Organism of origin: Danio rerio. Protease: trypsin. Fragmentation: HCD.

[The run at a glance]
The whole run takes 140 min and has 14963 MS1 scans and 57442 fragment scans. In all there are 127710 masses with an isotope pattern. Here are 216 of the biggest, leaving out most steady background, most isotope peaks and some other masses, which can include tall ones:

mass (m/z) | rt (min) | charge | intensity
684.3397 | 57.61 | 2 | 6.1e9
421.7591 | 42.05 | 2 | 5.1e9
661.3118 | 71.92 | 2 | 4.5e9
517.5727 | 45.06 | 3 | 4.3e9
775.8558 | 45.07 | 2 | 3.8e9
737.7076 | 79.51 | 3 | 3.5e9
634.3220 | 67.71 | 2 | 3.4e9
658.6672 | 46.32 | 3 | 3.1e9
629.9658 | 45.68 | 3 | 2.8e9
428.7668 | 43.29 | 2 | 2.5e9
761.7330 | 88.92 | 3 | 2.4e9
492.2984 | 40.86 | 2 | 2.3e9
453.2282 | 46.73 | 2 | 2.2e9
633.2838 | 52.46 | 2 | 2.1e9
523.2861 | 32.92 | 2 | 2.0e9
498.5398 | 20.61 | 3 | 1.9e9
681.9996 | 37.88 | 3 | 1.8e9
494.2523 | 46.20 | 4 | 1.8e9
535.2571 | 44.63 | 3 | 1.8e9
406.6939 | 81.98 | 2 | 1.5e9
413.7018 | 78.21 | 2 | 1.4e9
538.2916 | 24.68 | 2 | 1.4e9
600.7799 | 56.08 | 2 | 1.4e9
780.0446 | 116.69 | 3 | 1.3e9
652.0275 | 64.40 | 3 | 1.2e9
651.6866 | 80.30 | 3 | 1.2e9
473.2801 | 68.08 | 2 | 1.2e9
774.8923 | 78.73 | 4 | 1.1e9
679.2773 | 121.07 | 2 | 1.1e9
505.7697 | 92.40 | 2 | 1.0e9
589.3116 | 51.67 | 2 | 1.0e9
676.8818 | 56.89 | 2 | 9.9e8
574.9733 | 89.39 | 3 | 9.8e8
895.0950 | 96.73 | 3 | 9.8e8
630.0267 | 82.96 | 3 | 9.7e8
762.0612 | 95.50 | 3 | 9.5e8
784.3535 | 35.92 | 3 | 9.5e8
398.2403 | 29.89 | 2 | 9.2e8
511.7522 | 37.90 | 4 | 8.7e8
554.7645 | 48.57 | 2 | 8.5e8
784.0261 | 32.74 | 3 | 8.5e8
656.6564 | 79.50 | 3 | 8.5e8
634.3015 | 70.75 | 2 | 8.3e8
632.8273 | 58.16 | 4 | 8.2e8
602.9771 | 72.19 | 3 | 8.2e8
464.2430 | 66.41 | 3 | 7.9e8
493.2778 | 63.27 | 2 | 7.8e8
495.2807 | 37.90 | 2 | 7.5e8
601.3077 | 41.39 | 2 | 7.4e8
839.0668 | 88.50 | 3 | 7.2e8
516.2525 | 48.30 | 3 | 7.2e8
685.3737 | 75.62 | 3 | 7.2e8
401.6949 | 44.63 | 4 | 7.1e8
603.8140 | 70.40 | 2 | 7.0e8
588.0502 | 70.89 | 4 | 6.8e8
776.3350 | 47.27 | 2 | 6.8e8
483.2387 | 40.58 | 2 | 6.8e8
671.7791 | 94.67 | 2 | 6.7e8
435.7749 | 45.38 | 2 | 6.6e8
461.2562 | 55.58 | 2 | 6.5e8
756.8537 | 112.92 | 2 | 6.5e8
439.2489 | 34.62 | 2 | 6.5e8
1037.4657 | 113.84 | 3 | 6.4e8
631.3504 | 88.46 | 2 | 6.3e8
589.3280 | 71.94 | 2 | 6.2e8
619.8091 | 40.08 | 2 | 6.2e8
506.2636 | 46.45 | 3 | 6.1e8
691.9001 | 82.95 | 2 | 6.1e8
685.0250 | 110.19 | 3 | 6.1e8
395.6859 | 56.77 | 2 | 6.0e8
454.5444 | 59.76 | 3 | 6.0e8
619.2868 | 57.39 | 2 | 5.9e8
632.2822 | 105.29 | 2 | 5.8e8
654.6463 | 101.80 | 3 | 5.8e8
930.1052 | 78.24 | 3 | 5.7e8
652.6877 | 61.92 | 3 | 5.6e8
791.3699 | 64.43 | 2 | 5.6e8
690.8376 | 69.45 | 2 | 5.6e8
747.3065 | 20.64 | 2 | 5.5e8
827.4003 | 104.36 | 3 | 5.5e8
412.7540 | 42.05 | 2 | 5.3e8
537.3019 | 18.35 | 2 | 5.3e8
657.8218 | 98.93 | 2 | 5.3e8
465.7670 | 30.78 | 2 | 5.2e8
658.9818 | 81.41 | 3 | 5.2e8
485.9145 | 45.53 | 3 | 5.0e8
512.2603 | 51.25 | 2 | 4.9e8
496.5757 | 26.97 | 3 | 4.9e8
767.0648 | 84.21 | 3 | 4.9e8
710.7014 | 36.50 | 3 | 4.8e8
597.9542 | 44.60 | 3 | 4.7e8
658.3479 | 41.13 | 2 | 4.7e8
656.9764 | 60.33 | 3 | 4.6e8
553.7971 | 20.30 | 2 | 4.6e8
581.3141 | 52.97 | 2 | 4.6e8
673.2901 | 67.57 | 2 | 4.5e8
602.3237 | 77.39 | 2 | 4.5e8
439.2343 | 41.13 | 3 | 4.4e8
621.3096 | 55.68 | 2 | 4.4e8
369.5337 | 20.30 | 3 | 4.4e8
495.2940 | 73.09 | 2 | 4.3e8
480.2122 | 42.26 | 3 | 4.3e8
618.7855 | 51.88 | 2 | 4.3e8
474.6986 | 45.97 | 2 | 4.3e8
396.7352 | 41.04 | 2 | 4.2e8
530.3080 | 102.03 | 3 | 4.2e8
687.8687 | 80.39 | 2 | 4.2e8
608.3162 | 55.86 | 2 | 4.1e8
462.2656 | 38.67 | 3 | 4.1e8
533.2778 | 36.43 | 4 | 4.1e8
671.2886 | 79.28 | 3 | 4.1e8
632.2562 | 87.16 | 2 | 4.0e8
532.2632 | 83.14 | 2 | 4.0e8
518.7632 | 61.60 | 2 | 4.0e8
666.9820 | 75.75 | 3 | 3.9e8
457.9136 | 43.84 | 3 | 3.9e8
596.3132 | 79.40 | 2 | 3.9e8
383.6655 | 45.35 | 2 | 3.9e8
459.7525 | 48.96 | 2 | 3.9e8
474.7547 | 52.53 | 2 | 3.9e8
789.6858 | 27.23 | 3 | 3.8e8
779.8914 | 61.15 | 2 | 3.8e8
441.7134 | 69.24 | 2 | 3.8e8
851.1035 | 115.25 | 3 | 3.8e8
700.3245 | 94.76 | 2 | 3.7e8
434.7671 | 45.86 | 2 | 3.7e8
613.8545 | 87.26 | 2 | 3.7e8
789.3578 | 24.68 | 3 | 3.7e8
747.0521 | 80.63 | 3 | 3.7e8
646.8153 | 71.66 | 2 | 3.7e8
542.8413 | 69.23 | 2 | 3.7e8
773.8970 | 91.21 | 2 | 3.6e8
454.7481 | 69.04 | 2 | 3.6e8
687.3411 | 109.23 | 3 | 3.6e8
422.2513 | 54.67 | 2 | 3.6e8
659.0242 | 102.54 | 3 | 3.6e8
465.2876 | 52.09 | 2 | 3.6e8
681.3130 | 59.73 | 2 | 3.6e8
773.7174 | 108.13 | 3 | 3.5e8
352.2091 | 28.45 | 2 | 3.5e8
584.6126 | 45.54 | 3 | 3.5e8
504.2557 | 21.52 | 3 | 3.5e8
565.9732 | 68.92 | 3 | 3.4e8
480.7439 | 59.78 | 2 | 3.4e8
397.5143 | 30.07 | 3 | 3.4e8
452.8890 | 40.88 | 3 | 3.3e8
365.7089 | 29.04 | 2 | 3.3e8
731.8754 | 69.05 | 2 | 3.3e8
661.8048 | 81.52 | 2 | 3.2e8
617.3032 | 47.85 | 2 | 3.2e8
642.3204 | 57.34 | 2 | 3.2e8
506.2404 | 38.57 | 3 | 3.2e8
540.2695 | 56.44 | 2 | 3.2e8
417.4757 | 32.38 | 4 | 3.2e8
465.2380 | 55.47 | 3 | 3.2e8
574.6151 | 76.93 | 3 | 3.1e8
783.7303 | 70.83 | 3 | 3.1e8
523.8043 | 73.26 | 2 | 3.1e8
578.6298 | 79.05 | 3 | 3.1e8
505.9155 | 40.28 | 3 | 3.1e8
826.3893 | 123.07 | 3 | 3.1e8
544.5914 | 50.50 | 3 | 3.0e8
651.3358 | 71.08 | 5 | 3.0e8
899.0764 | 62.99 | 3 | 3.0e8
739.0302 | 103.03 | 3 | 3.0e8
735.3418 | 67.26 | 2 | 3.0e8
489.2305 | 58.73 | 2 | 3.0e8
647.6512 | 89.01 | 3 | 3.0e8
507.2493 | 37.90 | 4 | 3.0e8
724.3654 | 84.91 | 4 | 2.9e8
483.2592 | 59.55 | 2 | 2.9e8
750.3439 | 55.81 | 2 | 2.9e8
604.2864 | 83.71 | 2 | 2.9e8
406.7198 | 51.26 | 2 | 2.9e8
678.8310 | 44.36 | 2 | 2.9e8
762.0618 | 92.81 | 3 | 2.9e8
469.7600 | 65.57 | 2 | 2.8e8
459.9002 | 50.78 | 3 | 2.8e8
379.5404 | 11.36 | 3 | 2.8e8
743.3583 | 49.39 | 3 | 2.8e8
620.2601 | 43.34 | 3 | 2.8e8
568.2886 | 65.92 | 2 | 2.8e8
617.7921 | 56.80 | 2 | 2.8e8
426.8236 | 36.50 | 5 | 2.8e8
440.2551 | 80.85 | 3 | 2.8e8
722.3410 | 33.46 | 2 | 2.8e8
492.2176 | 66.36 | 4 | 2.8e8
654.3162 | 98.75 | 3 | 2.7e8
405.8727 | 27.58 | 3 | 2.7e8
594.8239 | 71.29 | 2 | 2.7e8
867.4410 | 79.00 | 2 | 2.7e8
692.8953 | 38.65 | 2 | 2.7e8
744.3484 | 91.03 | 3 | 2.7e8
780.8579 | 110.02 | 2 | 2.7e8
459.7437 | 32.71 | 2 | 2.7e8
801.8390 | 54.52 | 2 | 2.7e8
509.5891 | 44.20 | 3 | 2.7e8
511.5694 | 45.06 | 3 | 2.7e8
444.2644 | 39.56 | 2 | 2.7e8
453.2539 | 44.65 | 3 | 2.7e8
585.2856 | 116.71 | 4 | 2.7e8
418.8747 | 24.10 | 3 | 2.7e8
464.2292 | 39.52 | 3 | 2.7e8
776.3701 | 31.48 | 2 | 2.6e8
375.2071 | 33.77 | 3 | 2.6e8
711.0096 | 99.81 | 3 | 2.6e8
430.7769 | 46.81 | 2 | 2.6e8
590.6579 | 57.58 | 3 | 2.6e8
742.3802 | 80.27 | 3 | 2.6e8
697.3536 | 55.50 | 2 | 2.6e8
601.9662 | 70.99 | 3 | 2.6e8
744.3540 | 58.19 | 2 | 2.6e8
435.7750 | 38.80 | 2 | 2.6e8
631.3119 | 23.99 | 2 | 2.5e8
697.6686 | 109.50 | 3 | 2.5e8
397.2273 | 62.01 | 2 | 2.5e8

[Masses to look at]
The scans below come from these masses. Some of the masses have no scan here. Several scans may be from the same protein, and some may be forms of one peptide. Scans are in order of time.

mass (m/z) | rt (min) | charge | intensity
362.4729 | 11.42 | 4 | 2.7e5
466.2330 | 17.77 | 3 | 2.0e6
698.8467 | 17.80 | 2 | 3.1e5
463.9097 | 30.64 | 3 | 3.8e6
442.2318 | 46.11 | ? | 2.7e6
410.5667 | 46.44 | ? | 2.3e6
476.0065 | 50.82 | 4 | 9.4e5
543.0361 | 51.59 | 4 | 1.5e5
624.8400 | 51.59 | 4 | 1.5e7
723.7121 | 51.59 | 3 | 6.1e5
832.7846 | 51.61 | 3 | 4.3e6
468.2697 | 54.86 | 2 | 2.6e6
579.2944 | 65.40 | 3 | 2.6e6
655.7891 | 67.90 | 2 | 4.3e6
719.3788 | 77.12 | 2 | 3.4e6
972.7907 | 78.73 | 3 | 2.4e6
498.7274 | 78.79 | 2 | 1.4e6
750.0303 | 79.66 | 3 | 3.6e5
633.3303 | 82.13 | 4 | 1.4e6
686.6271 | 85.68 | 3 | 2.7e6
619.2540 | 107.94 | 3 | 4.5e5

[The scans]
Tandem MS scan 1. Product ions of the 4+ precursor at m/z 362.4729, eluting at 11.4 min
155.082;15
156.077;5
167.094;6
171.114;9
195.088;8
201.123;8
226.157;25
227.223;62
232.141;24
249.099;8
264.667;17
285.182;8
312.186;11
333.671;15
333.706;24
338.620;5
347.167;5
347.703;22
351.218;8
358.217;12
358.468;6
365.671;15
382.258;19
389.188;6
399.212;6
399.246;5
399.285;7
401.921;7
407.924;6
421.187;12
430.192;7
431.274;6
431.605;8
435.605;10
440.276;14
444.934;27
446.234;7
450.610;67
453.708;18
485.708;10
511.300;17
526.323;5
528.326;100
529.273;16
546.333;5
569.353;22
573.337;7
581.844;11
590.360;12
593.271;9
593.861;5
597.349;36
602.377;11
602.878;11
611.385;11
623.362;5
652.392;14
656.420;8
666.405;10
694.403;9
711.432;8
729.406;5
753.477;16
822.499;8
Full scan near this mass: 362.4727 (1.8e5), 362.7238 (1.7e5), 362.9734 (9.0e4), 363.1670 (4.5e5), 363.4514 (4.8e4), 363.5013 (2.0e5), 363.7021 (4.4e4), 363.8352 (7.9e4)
Suggested sequence: unknown

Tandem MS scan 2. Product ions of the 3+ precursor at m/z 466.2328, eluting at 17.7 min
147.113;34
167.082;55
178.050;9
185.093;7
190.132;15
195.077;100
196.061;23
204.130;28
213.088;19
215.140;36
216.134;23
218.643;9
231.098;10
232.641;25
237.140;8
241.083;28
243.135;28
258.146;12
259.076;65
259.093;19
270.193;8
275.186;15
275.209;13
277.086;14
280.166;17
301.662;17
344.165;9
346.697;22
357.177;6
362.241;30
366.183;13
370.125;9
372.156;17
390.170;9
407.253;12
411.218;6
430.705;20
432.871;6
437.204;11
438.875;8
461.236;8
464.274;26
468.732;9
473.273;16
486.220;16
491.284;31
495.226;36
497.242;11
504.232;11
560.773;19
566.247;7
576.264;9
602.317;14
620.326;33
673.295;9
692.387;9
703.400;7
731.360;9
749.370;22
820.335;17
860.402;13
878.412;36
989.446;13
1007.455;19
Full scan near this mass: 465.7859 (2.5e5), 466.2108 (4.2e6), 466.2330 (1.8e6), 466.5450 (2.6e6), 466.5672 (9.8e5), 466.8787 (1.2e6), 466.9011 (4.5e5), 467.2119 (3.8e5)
Suggested sequence: RLHGLDEDGEQK 0.99
Source protein: DNA replication licensing factor MCM4 (mcm4, Q6NZV2)
Peak annotations: 147.113 is y1 | 204.130 is b3++ | 232.641 is b4++ | 258.146 is y2-NH3 | 270.193 is b2 | 346.697 is b6++ | 407.253 is b3 | 411.218 is b7++ | 461.236 is y4 | 464.274 is b4 | 468.732 is b8++ | 497.242 is b9++ | 576.264 is y5 | 692.387 is b6 | 820.335 is y7
Apparently also in the isolation window: EM(+15.99)LEEEEESKK/3 at m/z 466.21, with 275.209 is y2 | 277.086 is b2 | 362.241 is y3 | 390.170 is b3 | 491.284 is y4 | 620.326 is y5 | 749.370 is y6 | 878.412 is y7 | 1007.455 is y8

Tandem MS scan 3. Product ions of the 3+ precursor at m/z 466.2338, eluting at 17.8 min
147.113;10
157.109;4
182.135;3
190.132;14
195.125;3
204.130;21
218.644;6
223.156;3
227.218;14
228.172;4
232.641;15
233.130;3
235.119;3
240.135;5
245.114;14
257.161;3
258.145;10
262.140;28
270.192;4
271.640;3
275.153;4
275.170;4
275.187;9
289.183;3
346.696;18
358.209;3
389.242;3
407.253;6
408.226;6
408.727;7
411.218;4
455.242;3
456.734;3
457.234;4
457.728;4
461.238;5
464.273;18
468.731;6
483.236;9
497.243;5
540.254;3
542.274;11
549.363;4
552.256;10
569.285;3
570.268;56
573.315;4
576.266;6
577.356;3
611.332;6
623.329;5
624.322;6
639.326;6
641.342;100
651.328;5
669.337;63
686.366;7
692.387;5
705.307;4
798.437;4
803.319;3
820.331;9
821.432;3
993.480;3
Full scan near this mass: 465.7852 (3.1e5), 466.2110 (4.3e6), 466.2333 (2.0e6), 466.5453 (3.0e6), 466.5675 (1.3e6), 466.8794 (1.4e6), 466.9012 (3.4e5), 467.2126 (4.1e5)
Same precursor as scan 2 and at about the same time. Shared peaks include scan 2's b6++, b7++, b8++, b9++, y1, y4, y5 and y7.
Suggested sequence: RLHGLDEDGEQK 0.99
Source protein: DNA replication licensing factor MCM4 (mcm4, Q6NZV2)
Peak annotations: 147.113 is y1 | 195.125 is b3-H2O++ | 204.130 is b3++ | 232.641 is b4++ | 257.161 is y2-H2O | 258.145 is y2-NH3 | 270.192 is b2 | 275.170 is y2 | 289.183 is b5++ | 346.696 is b6++ | 389.242 is b3-H2O | 407.253 is b3 | 411.218 is b7++ | 461.238 is y4 | 464.273 is b4 | 468.731 is b8++ | 497.243 is b9++ | 549.363 is a5 | 576.266 is y5 | 577.356 is b5 | 692.387 is b6 | 705.307 is y6 | 820.331 is y7 | 821.432 is b7 | 993.480 is b9

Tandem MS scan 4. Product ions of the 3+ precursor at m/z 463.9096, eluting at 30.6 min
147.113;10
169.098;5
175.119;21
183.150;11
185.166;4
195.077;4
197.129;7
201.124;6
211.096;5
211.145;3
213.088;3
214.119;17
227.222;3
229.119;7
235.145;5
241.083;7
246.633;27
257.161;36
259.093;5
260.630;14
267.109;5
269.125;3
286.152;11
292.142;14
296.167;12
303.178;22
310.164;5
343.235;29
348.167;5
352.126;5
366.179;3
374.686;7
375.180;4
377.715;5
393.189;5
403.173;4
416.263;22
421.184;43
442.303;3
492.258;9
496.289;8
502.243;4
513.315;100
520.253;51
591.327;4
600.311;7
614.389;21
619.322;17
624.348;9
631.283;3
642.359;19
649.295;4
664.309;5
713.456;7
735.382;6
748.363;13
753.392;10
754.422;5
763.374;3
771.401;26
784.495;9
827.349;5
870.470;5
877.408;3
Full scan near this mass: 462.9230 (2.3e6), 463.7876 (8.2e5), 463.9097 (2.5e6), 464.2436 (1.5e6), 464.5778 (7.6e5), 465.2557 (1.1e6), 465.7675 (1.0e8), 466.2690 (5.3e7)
Suggested sequence: PGHEVVEEPIQR 0.99
Source protein: Intracellular hyaluronan-binding protein 4 (habp4, Q5XJA5)
Peak annotations: 175.119 is y1 | 183.150 is int(PI-CO) | 201.124 is int(EV-CO) | 211.096 is b4++ | 211.145 is int(PI) | 229.119 is int(EV) | 241.083 is int(EE-H2O) | 257.161 is y4++ | 259.093 is int(EE) | 260.630 is b5++ | 267.109 is int(HE) | 286.152 is y2-NH3 | 292.142 is b3 | 303.178 is y2 | 310.164 is b6++ | 348.167 is int(HEV-H2O) | 366.179 is int(HEV) | 374.686 is b7++ | 393.189 is a4 | 403.173 is b4-H2O | 416.263 is y3 | 421.184 is b4 | 492.258 is a5 | 496.289 is y4-NH3 | 502.243 is b5-H2O | 513.315 is y4 | 520.253 is b5 | 591.327 is a6 | 619.322 is b6 | 624.348 is y5-H2O | 642.359 is y5 | 748.363 is b7 | 753.392 is y6-H2O | 771.401 is y6 | 870.470 is y7 | 877.408 is b8

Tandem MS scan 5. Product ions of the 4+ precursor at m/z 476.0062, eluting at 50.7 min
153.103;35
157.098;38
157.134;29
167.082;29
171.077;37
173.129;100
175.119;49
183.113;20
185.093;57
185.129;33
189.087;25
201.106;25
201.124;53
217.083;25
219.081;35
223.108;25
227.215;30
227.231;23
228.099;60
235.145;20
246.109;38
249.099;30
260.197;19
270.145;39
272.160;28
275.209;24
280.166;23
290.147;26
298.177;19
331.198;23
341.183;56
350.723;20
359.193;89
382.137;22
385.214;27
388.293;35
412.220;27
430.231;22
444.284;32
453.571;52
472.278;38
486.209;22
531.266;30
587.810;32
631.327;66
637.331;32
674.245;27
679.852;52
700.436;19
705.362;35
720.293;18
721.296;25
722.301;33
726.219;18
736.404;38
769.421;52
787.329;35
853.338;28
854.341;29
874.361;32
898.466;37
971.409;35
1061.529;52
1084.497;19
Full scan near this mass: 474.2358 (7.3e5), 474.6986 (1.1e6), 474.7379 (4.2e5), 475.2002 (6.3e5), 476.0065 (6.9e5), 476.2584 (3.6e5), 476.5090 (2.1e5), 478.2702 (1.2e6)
Suggested sequence: LSSALAPSIYEHEDIKK 0.99
Source protein: DNA replication licensing factor MCM4 (mcm4, Q6NZV2)
Peak annotations: 173.129 is a2 | 183.113 is b2-H2O | 201.124 is b2 | 228.099 is int(SSA-H2O) | 246.109 is int(SSA) | 270.145 is b3-H2O | 272.160 is int(SAL) | 275.209 is y2 | 280.166 is int(PSI-H2O) | 298.177 is int(PSI) | 331.198 is a4 | 341.183 is b4-H2O | 359.193 is b4 | 382.137 is int(HED) | 385.214 is y6++ | 388.293 is y3 | 444.284 is a5 | 453.571 is y11+++ | 472.278 is b5 | 531.266 is y8++ | 587.810 is y9++ | 631.327 is y10++ | 679.852 is y11++ | 769.421 is y6 | 898.466 is y7 | 1061.529 is y8

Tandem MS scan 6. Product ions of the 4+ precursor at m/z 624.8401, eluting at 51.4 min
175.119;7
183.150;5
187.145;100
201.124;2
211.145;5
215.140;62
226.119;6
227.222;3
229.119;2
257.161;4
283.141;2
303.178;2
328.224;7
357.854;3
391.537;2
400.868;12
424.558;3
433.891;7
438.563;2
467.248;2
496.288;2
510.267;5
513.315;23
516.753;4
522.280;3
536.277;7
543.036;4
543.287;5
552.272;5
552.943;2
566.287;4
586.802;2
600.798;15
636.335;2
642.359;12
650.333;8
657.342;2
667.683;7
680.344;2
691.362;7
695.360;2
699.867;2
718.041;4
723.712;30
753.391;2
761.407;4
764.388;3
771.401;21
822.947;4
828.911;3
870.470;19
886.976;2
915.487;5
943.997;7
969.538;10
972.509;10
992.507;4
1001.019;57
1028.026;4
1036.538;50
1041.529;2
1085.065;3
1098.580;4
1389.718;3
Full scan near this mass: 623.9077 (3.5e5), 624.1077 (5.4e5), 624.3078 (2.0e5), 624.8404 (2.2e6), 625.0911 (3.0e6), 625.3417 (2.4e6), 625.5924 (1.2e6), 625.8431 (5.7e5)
Compared with scan 4, the neutral mass is about 1106.62 Da heavier. The peaks in common include scan 4's y1, y2, y4, y4++, y5, y6 and y7.
Suggested sequence: TILPAGGGGQVRPGHEVVEEPIQR 0.99
Source protein: Intracellular hyaluronan-binding protein 4 (habp4, Q5XJA5)
Peak annotations: 175.119 is y1 | 183.150 is int(LP-CO) | 187.145 is a2 | 201.124 is int(EV-CO) | 211.145 is int(LP) | 215.140 is b2 | 226.119 is int(PAG) | 229.119 is int(EV) | 257.161 is y4++ | 283.141 is int(PAGG) | 303.178 is y2 | 328.224 is b3 | 496.288 is y4-NH3 | 513.315 is y4 | 543.036 is y21++++ | 543.287 is y21++++ isotope | 642.359 is y5 | 667.683 is y19+++ | 691.362 is y20+++ | 695.360 is y12++ | 723.712 is y21+++ | 753.391 is y6-H2O | 761.407 is y22+++ | 771.401 is y6 | 822.947 is y14++ | 870.470 is y7 | 886.976 is y15++ | 915.487 is y16++ | 943.997 is y17++ | 969.538 is y8 | 972.509 is y18++ | 1001.019 is y19++ | 1028.026 is y20-NH3++ | 1036.538 is y20++ | 1085.065 is y21++ | 1098.580 is y9 | 1389.718 is y12

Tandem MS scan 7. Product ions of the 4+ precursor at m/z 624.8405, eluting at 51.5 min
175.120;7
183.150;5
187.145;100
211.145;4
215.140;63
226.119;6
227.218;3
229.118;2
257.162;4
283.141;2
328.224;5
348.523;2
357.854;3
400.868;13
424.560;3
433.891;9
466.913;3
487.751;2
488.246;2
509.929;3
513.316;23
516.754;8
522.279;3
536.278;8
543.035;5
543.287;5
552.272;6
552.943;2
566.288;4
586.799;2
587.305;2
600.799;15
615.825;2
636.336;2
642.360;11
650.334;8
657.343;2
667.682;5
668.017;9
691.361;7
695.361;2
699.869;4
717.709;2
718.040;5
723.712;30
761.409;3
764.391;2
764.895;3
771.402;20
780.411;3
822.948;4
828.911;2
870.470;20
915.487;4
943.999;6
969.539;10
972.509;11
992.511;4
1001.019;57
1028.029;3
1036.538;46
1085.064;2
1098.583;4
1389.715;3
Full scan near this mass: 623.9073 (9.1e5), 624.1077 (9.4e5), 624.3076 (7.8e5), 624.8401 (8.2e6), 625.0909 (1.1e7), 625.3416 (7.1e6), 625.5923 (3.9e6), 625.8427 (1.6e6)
Same precursor as scan 6 and at about the same time. Shared peaks include that scan's y19++, y19+++, y20++, y20+++, y21++, y21+++, y21++++ and y22+++.
Suggested sequence: TILPAGGGGQVRPGHEVVEEPIQR 0.99
Source protein: Intracellular hyaluronan-binding protein 4 (habp4, Q5XJA5)
Peak annotations: 175.120 is y1 | 183.150 is int(LP-CO) | 187.145 is a2 | 211.145 is int(LP) | 215.140 is b2 | 226.119 is int(PAG) | 229.118 is int(EV) | 257.162 is y4++ | 283.141 is int(PAGG) | 328.224 is b3 | 513.316 is y4 | 543.035 is y21++++ | 543.287 is y21++++ isotope | 642.360 is y5 | 667.682 is y19+++ | 668.017 is y19+++ isotope | 691.361 is y20+++ | 695.361 is y12++ | 723.712 is y21+++ | 761.409 is y22+++ | 764.895 is y13-NH3++ | 771.402 is y6 | 822.948 is y14++ | 870.470 is y7 | 915.487 is y16++ | 943.999 is y17++ | 969.539 is y8 | 972.509 is y18++ | 992.511 is b20++ | 1001.019 is y19++ | 1028.029 is y20-NH3++ | 1036.538 is y20++ | 1085.064 is y21++ | 1098.583 is y9 | 1389.715 is y12

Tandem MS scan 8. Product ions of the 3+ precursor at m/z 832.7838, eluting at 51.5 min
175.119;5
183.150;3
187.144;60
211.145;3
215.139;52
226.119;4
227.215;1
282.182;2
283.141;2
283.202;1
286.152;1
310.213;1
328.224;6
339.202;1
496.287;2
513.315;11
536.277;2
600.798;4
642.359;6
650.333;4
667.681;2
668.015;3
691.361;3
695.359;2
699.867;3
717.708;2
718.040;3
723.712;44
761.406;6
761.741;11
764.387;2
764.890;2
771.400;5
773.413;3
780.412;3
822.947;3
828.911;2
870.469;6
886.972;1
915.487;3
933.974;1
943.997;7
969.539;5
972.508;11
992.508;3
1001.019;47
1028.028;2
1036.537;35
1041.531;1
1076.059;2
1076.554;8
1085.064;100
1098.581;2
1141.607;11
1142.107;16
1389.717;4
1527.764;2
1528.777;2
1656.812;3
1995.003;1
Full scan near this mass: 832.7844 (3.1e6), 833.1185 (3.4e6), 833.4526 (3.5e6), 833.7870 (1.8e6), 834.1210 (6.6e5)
Same neutral mass as scan 6, in a different charge state and at about the same time. Shared peaks include that scan's y16++, y17++, y18++, y19++, y20++, y21++, y21+++ and y22+++.
Suggested sequence: TILPAGGGGQVRPGHEVVEEPIQR 0.99
Source protein: Intracellular hyaluronan-binding protein 4 (habp4, Q5XJA5)
Peak annotations: 175.119 is y1 | 183.150 is int(LP-CO) | 187.144 is a2 | 211.145 is int(LP) | 215.139 is b2 | 226.119 is int(PAG) | 282.182 is int(LPA) | 283.141 is int(PAGG) | 286.152 is y2-NH3 | 310.213 is b3-H2O | 328.224 is b3 | 339.202 is int(PIQ) | 496.287 is y4-NH3 | 513.315 is y4 | 642.359 is y5 | 695.359 is y12++ | 723.712 is y21+++ | 761.406 is y22+++ | 761.741 is y22+++ isotope | 771.400 is y6 | 773.413 is y13++ | 822.947 is y14++ | 870.469 is y7 | 886.972 is y15++ | 915.487 is y16++ | 943.997 is y17++ | 969.539 is y8 | 972.508 is y18++ | 1001.019 is y19++ | 1028.028 is y20-NH3++ | 1036.537 is y20++ | 1076.059 is y21-H2O++ | 1076.554 is y21-NH3++ | 1085.064 is y21++ | 1098.581 is y9 | 1141.607 is y22++ | 1142.107 is y22++ isotope | 1389.717 is y12 | 1528.777 is y13-NH3

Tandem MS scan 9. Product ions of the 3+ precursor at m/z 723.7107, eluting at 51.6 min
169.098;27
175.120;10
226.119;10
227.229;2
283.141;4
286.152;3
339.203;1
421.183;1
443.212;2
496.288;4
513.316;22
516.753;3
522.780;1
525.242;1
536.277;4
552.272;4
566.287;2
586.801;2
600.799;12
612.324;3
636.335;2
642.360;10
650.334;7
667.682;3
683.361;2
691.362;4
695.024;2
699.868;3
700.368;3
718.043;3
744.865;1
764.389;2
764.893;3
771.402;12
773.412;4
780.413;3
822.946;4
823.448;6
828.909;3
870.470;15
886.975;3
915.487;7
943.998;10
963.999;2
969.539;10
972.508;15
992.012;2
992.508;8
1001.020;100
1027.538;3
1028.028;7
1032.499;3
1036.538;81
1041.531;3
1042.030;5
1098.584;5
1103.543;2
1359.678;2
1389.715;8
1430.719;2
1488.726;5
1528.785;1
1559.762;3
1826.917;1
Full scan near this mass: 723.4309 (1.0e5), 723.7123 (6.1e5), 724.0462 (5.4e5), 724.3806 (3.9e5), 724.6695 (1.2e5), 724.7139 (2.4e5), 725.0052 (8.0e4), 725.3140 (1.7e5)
Against scan 8, this peptide measures about 327.22 Da lighter. The two peak together, so the shorter may have broken off the longer in the ion source. Recurring here: that scan's y13++, y14++, y15++, y16++, y17++, y18++, y19++ and y20++.
Suggested sequence: PAGGGGQVRPGHEVVEEPIQR 0.99
Source protein: Intracellular hyaluronan-binding protein 4 (habp4, Q5XJA5)
Peak annotations: 169.098 is b2 | 175.120 is y1 | 226.119 is b3 | 283.141 is b4 | 286.152 is y2-NH3 | 339.203 is int(PIQ) | 421.183 is int(PGHE) | 496.288 is y4-NH3 | 513.316 is y4 | 525.242 is b7 | 536.277 is b12++ | 600.799 is b13++ | 642.360 is y5 | 650.334 is b14++ | 667.682 is y19+++ | 691.362 is y20+++ | 699.868 is b15++ | 700.368 is b15++ isotope | 718.043 is prec-NH3+++ | 764.389 is b16++ | 764.893 is y13-NH3++ | 771.402 is y6 | 773.412 is y13++ | 780.413 is b9 | 822.946 is y14++ | 823.448 is y14++ isotope | 828.909 is b17++ | 870.470 is y7 | 886.975 is y15++ | 915.487 is y16++ | 943.998 is y17++ | 963.999 is y18-NH3++ | 969.539 is y8 | 972.508 is y18++ | 992.012 is y19-H2O++ | 992.508 is y19-NH3++ | 1001.020 is y19++ | 1027.538 is y20-H2O++ | 1028.028 is y20-NH3++ | 1036.538 is y20++ | 1098.584 is y9 | 1389.715 is y12 | 1528.785 is y13-NH3

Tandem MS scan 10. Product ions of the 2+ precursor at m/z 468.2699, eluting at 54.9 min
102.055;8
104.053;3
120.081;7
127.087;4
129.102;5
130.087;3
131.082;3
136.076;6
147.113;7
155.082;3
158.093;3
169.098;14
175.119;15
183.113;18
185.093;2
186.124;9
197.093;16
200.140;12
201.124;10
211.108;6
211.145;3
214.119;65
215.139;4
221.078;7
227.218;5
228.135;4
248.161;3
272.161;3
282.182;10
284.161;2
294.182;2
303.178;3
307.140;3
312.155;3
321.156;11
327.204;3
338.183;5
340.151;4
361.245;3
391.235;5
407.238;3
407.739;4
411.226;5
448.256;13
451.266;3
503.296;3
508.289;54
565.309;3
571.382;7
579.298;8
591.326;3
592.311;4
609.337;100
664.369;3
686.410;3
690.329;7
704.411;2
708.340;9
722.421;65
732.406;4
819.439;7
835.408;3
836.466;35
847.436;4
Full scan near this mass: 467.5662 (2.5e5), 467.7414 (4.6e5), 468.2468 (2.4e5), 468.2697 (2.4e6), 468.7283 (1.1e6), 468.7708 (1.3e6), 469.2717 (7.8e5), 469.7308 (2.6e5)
Suggested sequence: VNITGIYR 0.99
Source protein: DNA replication licensing factor MCM4 (mcm4, Q6NZV2)
Peak annotations: 136.076 is Y immonium | 158.093 is y1-NH3 | 175.119 is y1 | 186.124 is a2 | 197.093 is b2-NH3 | 200.140 is int(NI-CO) | 214.119 is b2 | 215.139 is int(IT) | 228.135 is int(NI) | 272.161 is int(ITG) | 321.156 is y2-NH3 | 327.204 is b3 | 338.183 is y2 | 411.226 is b4-NH3 | 451.266 is y3 | 508.289 is y4 | 591.326 is y5-H2O | 592.311 is y5-NH3 | 609.337 is y5 | 704.411 is y6-H2O | 722.421 is y6 | 819.439 is y7-NH3 | 836.466 is y7
Apparently also in the isolation window: EVEMGPFK/2 at m/z 468.73, with 147.113 is y1 | 294.182 is y2 | 391.235 is y3 | 448.256 is y4 | 579.298 is y5 | 708.340 is y6

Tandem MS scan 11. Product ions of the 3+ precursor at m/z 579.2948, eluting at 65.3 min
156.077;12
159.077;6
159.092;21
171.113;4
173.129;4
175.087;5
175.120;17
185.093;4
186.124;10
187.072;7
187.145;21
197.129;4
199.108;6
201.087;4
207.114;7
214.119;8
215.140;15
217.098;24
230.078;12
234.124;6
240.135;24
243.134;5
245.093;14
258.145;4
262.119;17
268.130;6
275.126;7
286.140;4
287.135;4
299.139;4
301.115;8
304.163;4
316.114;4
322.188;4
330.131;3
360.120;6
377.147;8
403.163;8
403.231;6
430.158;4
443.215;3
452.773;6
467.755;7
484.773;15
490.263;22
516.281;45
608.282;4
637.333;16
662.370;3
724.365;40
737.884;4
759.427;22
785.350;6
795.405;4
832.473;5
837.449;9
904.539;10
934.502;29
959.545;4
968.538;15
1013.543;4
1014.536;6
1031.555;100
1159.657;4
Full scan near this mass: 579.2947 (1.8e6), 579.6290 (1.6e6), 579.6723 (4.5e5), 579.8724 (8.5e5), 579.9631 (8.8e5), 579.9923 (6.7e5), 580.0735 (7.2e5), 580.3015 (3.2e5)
Suggested sequence: FNDAEKPPLSFSVER 0.99
Source protein: Intracellular hyaluronan-binding protein 4 (habp4, Q5XJA5)
Peak annotations: 159.077 is int(DA-CO) | 175.120 is y1 | 187.072 is int(DA) | 201.087 is int(AE) | 230.078 is int(ND) | 234.124 is a2 | 240.135 is int(EK-H2O) | 245.093 is b2-NH3 | 258.145 is int(EK) | 262.119 is b2 | 287.135 is y2-NH3 | 301.115 is int(NDA) | 304.163 is y2 | 316.114 is int(DAE) | 360.120 is b3-NH3 | 377.147 is b3 | 403.231 is y3 | 430.158 is int(NDAE) | 467.755 is y8++ | 490.263 is y4 | 516.281 is y9++ | 637.333 is y5 | 724.365 is y6 | 737.884 is y13++ | 785.350 is b7-NH3 | 837.449 is y7 | 934.502 is y8 | 1013.543 is y9-H2O | 1014.536 is y9-NH3 | 1031.555 is y9 | 1159.657 is y10

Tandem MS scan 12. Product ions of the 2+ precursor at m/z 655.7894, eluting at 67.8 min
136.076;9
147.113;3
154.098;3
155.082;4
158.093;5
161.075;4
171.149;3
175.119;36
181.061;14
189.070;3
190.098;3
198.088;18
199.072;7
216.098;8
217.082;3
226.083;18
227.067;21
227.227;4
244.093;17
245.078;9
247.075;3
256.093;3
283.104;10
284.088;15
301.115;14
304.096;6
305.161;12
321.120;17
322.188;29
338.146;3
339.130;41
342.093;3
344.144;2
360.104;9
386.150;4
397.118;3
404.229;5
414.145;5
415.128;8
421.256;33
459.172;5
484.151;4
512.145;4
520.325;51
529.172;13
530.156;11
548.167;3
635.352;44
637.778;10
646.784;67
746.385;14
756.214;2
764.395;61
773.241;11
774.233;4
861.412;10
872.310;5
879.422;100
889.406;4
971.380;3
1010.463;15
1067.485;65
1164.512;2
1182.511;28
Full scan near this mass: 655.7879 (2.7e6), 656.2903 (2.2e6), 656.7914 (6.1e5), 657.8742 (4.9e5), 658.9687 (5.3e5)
Suggested sequence: QDGMDEDVVFR 0.99
Source protein: Intracellular hyaluronan-binding protein 4 (habp4, Q5XJA5)
Peak annotations: 158.093 is y1-NH3 | 161.075 is int(GM-CO) | 175.119 is y1 | 189.070 is int(GM) | 216.098 is a2 | 217.082 is int(DE-CO) | 226.083 is b2-H2O | 227.067 is b2-NH3 | 244.093 is b2 | 245.078 is int(DE) | 247.075 is int(MD) | 283.104 is b3-H2O | 284.088 is b3-NH3 | 301.115 is b3 | 304.096 is int(DGM) | 305.161 is y2-NH3 | 322.188 is y2 | 342.093 is int(DED-H2O) | 344.144 is int(EDV) | 360.104 is int(DED) | 404.229 is y3-NH3 | 414.145 is b4-H2O | 415.128 is b4-NH3 | 421.256 is y3 | 459.172 is int(DEDV) | 520.325 is y4 | 529.172 is b5-H2O | 530.156 is b5-NH3 | 635.352 is y5 | 646.784 is prec-H2O++ | 746.385 is y6-H2O | 764.395 is y6 | 773.241 is b7-H2O | 774.233 is b7-NH3 | 861.412 is y7-H2O | 872.310 is b8-H2O | 879.422 is y7 | 971.380 is b9-H2O | 1010.463 is y8 | 1067.485 is y9 | 1182.511 is y10

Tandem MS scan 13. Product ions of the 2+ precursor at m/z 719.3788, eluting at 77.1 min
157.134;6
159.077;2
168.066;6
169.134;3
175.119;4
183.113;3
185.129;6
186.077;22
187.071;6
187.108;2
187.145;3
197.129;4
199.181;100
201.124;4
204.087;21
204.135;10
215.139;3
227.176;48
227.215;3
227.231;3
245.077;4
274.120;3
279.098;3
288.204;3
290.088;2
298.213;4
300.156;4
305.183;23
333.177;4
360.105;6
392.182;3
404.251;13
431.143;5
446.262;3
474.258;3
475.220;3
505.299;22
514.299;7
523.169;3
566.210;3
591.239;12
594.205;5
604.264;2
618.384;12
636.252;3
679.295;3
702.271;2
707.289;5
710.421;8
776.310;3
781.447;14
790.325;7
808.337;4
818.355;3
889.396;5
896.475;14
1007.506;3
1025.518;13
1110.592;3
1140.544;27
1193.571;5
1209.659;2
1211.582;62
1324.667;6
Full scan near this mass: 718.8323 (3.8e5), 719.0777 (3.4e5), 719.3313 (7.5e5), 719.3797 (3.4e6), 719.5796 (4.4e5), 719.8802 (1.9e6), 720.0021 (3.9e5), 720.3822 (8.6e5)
Suggested sequence: LLADEDYLTVTGK 0.99
Source protein: DNA replication licensing factor MCM4 (mcm4, Q6NZV2)
Peak annotations: 157.134 is int(LA-CO) | 159.077 is int(TG) | 183.113 is int(TV-H2O) | 185.129 is int(LA) | 187.071 is int(AD) | 187.108 is y2-NH3 | 187.145 is int(LT-CO) | 197.129 is int(LT-H2O) | 199.181 is a2 | 201.124 is int(TV) | 204.135 is y2 | 215.139 is int(LT) | 227.176 is b2 | 245.077 is int(DE) | 279.098 is int(DY) | 298.213 is b3 | 300.156 is int(LAD) | 305.183 is y3 | 360.105 is int(DED) | 392.182 is int(DYL) | 404.251 is y4 | 431.143 is int(ADED) | 505.299 is y5 | 523.169 is int(DEDY) | 618.384 is y6 | 781.447 is y7 | 896.475 is y8 | 1007.506 is y9-H2O | 1025.518 is y9 | 1140.544 is y10 | 1193.571 is y11-H2O | 1211.582 is y11 | 1324.667 is y12

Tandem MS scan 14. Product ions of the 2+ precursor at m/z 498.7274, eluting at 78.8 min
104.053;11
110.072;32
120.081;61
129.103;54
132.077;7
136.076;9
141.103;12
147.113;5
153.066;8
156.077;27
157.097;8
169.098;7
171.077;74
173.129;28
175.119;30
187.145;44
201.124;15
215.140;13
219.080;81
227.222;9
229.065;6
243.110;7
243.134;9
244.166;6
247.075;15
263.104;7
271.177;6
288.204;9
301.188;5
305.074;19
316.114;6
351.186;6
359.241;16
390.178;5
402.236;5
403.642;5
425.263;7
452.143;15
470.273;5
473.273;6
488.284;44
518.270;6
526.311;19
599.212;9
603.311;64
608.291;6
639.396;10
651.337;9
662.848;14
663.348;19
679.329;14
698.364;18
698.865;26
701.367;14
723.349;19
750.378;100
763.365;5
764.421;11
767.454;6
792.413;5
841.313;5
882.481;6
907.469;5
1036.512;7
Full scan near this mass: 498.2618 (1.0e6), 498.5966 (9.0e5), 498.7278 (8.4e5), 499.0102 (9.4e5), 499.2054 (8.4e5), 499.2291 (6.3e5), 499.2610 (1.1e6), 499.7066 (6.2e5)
Suggested sequence: DMFDEALR 0.99
Source protein: DNA replication licensing factor MCM4 (mcm4, Q6NZV2)
Peak annotations: 104.053 is M immonium | 120.081 is F immonium | 175.119 is y1 | 219.080 is a2 | 229.065 is b2-H2O | 247.075 is b2 | 271.177 is y2-NH3 | 288.204 is y2 | 316.114 is int(DEA) | 359.241 is y3 | 470.273 is y4-H2O | 488.284 is y4 | 603.311 is y5 | 750.378 is y6

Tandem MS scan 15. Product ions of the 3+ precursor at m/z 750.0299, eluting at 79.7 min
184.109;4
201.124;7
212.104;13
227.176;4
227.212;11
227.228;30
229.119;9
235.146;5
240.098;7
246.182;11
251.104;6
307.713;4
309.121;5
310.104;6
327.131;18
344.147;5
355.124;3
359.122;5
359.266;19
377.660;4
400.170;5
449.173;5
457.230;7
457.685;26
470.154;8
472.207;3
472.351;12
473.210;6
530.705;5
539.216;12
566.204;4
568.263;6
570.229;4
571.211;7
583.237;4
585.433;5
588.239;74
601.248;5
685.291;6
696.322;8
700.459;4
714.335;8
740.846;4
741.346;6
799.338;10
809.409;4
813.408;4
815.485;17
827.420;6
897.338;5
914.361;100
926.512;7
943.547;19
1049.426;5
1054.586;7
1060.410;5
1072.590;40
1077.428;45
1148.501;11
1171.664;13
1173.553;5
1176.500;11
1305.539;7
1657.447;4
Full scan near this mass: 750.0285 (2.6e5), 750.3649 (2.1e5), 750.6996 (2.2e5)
Suggested sequence: SRDNDPNDYVEQDDILLVK 0.99
Source protein: DNA-directed RNA polymerase II subunit RPB3 (polr2c, Q7ZV11)
Peak annotations: 184.109 is int(PN-CO) | 201.124 is int(VE-CO) | 212.104 is int(PN) | 227.176 is int(IL) | 229.119 is int(VE) | 246.182 is y2 | 327.131 is int(NDP) | 344.147 is int(DDI) | 359.122 is int(QDD) | 359.266 is y3 | 400.170 is b7++ | 449.173 is b8-NH3++ | 457.230 is int(DDIL) | 457.685 is b8++ | 472.207 is int(VEQD) | 472.351 is y4 | 473.210 is b4 | 530.705 is b9-NH3++ | 539.216 is b9++ | 570.229 is b5-H2O | 571.211 is b5-NH3 | 585.433 is y5 | 588.239 is b5 | 685.291 is b6 | 700.459 is y6 | 799.338 is b7 | 815.485 is y7 | 897.338 is b8-NH3 | 914.361 is b8 | 943.547 is y8 | 1049.426 is a9 | 1054.586 is y9-H2O | 1072.590 is y9 | 1077.428 is b9 | 1148.501 is a10 | 1171.664 is y10 | 1176.500 is b10 | 1305.539 is b11

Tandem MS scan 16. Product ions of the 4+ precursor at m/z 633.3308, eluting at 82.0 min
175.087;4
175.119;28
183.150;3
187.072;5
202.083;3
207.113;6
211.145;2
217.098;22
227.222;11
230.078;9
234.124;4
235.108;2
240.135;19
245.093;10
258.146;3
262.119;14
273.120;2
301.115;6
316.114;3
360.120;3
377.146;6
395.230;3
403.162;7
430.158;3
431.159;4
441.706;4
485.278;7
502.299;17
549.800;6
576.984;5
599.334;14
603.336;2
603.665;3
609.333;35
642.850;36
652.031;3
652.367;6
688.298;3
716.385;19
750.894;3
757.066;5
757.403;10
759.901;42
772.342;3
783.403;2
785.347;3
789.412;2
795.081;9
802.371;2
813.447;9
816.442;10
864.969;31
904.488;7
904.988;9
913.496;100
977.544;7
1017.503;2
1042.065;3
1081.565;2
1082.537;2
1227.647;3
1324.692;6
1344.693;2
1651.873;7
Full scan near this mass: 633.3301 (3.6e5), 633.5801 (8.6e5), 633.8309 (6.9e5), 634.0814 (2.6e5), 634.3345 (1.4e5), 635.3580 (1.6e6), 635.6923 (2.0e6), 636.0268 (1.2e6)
Compared with scan 11, the neutral mass is about 794.43 Da heavier. Recurring here: scan 11's b2, b3 and y1. Shifted by that mass, divided by the ion's charge: that scan's y8++ to 864.969 (y15++ here), y9++ to 913.496 (y16++ here).
Suggested sequence: FNDAEKPPLSFSVERPVDVLDR 0.99
Source protein: Intracellular hyaluronan-binding protein 4 (habp4, Q5XJA5)
Peak annotations: 175.119 is y1 | 183.150 is int(PL-CO) | 187.072 is int(DA) | 202.083 is int(ND-CO) | 207.113 is int(SF-CO) | 211.145 is int(PL) | 217.098 is int(SF-H2O) | 230.078 is int(ND) | 234.124 is a2 | 235.108 is int(SF) | 240.135 is int(EK-H2O) | 245.093 is b2-NH3 | 258.146 is int(EK) | 262.119 is b2 | 273.120 is y2-NH3 | 301.115 is int(NDA) | 316.114 is int(DAE) | 360.120 is b3-NH3 | 377.146 is b3 | 395.230 is int(PPLS) | 430.158 is int(NDAE) | 431.159 is b4-NH3 | 441.706 is b8-NH3++ | 485.278 is y8++ | 502.299 is y4 | 549.800 is y9++ | 576.984 is y15+++ | 599.334 is y10++ | 609.333 is y16+++ | 642.850 is y11++ | 652.031 is y17+++ | 652.367 is y17+++ isotope | 688.298 is b6-NH3 | 750.894 is y13-H2O++ | 757.066 is y20+++ | 757.403 is y20+++ isotope | 759.901 is y13++ | 785.347 is b7-NH3 | 795.081 is y21+++ | 802.371 is b7 | 813.447 is y7 | 816.442 is y14++ | 864.969 is y15++ | 904.488 is y16-H2O++ | 904.988 is y16-NH3++ | 913.496 is y16++ | 977.544 is y17++ | 1042.065 is y18++ | 1081.565 is y9-NH3

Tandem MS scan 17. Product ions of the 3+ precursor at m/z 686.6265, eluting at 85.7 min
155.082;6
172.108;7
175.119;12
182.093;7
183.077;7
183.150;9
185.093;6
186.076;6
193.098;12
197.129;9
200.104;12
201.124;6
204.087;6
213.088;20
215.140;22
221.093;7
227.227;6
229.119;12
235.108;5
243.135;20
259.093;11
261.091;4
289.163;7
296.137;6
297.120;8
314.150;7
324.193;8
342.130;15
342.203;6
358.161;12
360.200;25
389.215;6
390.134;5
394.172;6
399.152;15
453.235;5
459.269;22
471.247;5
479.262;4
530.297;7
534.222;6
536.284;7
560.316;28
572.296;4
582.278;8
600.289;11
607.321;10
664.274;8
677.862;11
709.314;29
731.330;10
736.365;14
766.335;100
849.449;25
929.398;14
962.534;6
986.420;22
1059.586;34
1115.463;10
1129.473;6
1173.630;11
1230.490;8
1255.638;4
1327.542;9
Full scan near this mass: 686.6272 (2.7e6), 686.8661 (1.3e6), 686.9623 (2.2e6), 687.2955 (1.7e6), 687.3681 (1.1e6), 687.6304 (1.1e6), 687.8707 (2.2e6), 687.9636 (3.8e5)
Suggested sequence: ELVEEMPDEGYGC[+45.9877]TVANR 0.90
Source protein: Intracellular hyaluronan-binding protein 4 (habp4, Q5XJA5)
Peak annotations: 175.119 is y1 | 185.093 is int(PD-CO) | 193.098 is int(GY-CO) | 201.124 is int(TV) | 213.088 is int(PD) | 215.140 is a2 | 221.093 is int(GY) | 229.119 is int(VE) | 243.135 is b2 | 259.093 is int(EE) | 261.091 is int(EM) | 289.163 is y2 | 324.193 is b3-H2O | 342.130 is int(PDE) | 342.203 is b3 | 358.161 is int(VEE) | 360.200 is y3 | 390.134 is int(EEM) | 399.152 is int(PDEG) | 453.235 is b4-H2O | 459.269 is y4 | 471.247 is b4 | 560.316 is y5 | 572.296 is a5 | 582.278 is b5-H2O | 600.289 is b5 | 664.274 is y12++ | 709.314 is y6 | 731.330 is b6 | 766.335 is y7 | 929.398 is y8 | 986.420 is y9 | 1115.463 is y10 | 1129.473 is b10 | 1230.490 is y11 | 1327.542 is y12

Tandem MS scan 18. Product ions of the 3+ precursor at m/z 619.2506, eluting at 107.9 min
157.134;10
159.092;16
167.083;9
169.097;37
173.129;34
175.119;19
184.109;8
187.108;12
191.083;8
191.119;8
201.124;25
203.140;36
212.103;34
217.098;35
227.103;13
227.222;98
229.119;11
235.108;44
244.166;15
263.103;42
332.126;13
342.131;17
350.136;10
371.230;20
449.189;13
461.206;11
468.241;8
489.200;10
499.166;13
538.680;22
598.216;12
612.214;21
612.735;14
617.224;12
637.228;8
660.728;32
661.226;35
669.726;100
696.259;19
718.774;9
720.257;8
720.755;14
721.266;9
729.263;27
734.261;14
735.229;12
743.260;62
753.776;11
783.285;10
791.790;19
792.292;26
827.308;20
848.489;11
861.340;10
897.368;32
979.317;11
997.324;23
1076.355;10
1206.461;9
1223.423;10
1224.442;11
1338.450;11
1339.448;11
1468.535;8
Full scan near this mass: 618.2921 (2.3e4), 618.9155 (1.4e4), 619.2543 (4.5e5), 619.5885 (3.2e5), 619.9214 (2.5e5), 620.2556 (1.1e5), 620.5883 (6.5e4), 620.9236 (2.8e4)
Suggested sequence: FDSAPNPDDPEDFPALA and a calcium ion in place of two protons (+37.947 Da), position not fixed by the fragments 0.40
Source protein: Intracellular hyaluronan-binding protein 4 (habp4, Q5XJA5), if the peptide is right
Peak annotations: 203.140 is y2 | 235.108 is a2 | 263.103 is b2 | 332.126 is b3-H2O | 350.136 is b3 | 371.230 is y4 | 979.317 is b9-H2O | 997.324 is b9 | 1206.461 is y11-H2O | 1223.423 is b11 | 1338.450 is b12 | 1339.448 is b12 isotope

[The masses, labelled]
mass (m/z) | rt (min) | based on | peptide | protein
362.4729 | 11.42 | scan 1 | unknown | -
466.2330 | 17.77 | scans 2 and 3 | RLHGLDEDGEQK | mcm4
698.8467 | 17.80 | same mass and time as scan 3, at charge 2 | RLHGLDEDGEQK | mcm4
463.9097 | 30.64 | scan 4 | PGHEVVEEPIQR | habp4
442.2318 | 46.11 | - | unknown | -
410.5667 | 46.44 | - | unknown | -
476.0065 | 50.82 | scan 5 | LSSALAPSIYEHEDIKK | mcm4
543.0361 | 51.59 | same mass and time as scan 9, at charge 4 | PAGGGGQVRPGHEVVEEPIQR | habp4
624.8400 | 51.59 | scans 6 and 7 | TILPAGGGGQVRPGHEVVEEPIQR | habp4
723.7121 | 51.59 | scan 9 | PAGGGGQVRPGHEVVEEPIQR | habp4
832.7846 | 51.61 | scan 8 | TILPAGGGGQVRPGHEVVEEPIQR | habp4
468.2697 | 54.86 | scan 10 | VNITGIYR | mcm4
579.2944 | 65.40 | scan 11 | FNDAEKPPLSFSVER | habp4
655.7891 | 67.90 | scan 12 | QDGMDEDVVFR | habp4
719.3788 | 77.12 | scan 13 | LLADEDYLTVTGK | mcm4
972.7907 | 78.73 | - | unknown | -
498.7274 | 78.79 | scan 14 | DMFDEALR | mcm4
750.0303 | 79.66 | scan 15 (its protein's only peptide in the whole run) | SRDNDPNDYVEQDDILLVK | polr2c (rests on one peptide)
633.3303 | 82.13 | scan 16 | FNDAEKPPLSFSVERPVDVLDR | habp4
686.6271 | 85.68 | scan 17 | ELVEEMPDEGYGC[+45.9877]TVANR | habp4
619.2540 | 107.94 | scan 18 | FDSAPNPDDPEDFPALA and a calcium ion in place of two protons (+37.947 Da), position not fixed by the fragments (only a guess) | habp4, if the peptide is right

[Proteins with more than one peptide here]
- Scans 2, 3, 5, 10, 13 and 14: 5 peptides of DNA replication licensing factor MCM4 (mcm4, Q6NZV2). These scans cover residues 370-377, 410-421, 444-460 and 820-840 of its 845 residues.
- Scans 4, 6, 7, 8, 9, 11, 12, 16 and 17: 7 peptides of Intracellular hyaluronan-binding protein 4 (habp4, Q5XJA5). These scans cover residues 3-20, 71-94, 102-123 and 274-284 of its 347 residues. Scan 18 may belong here too.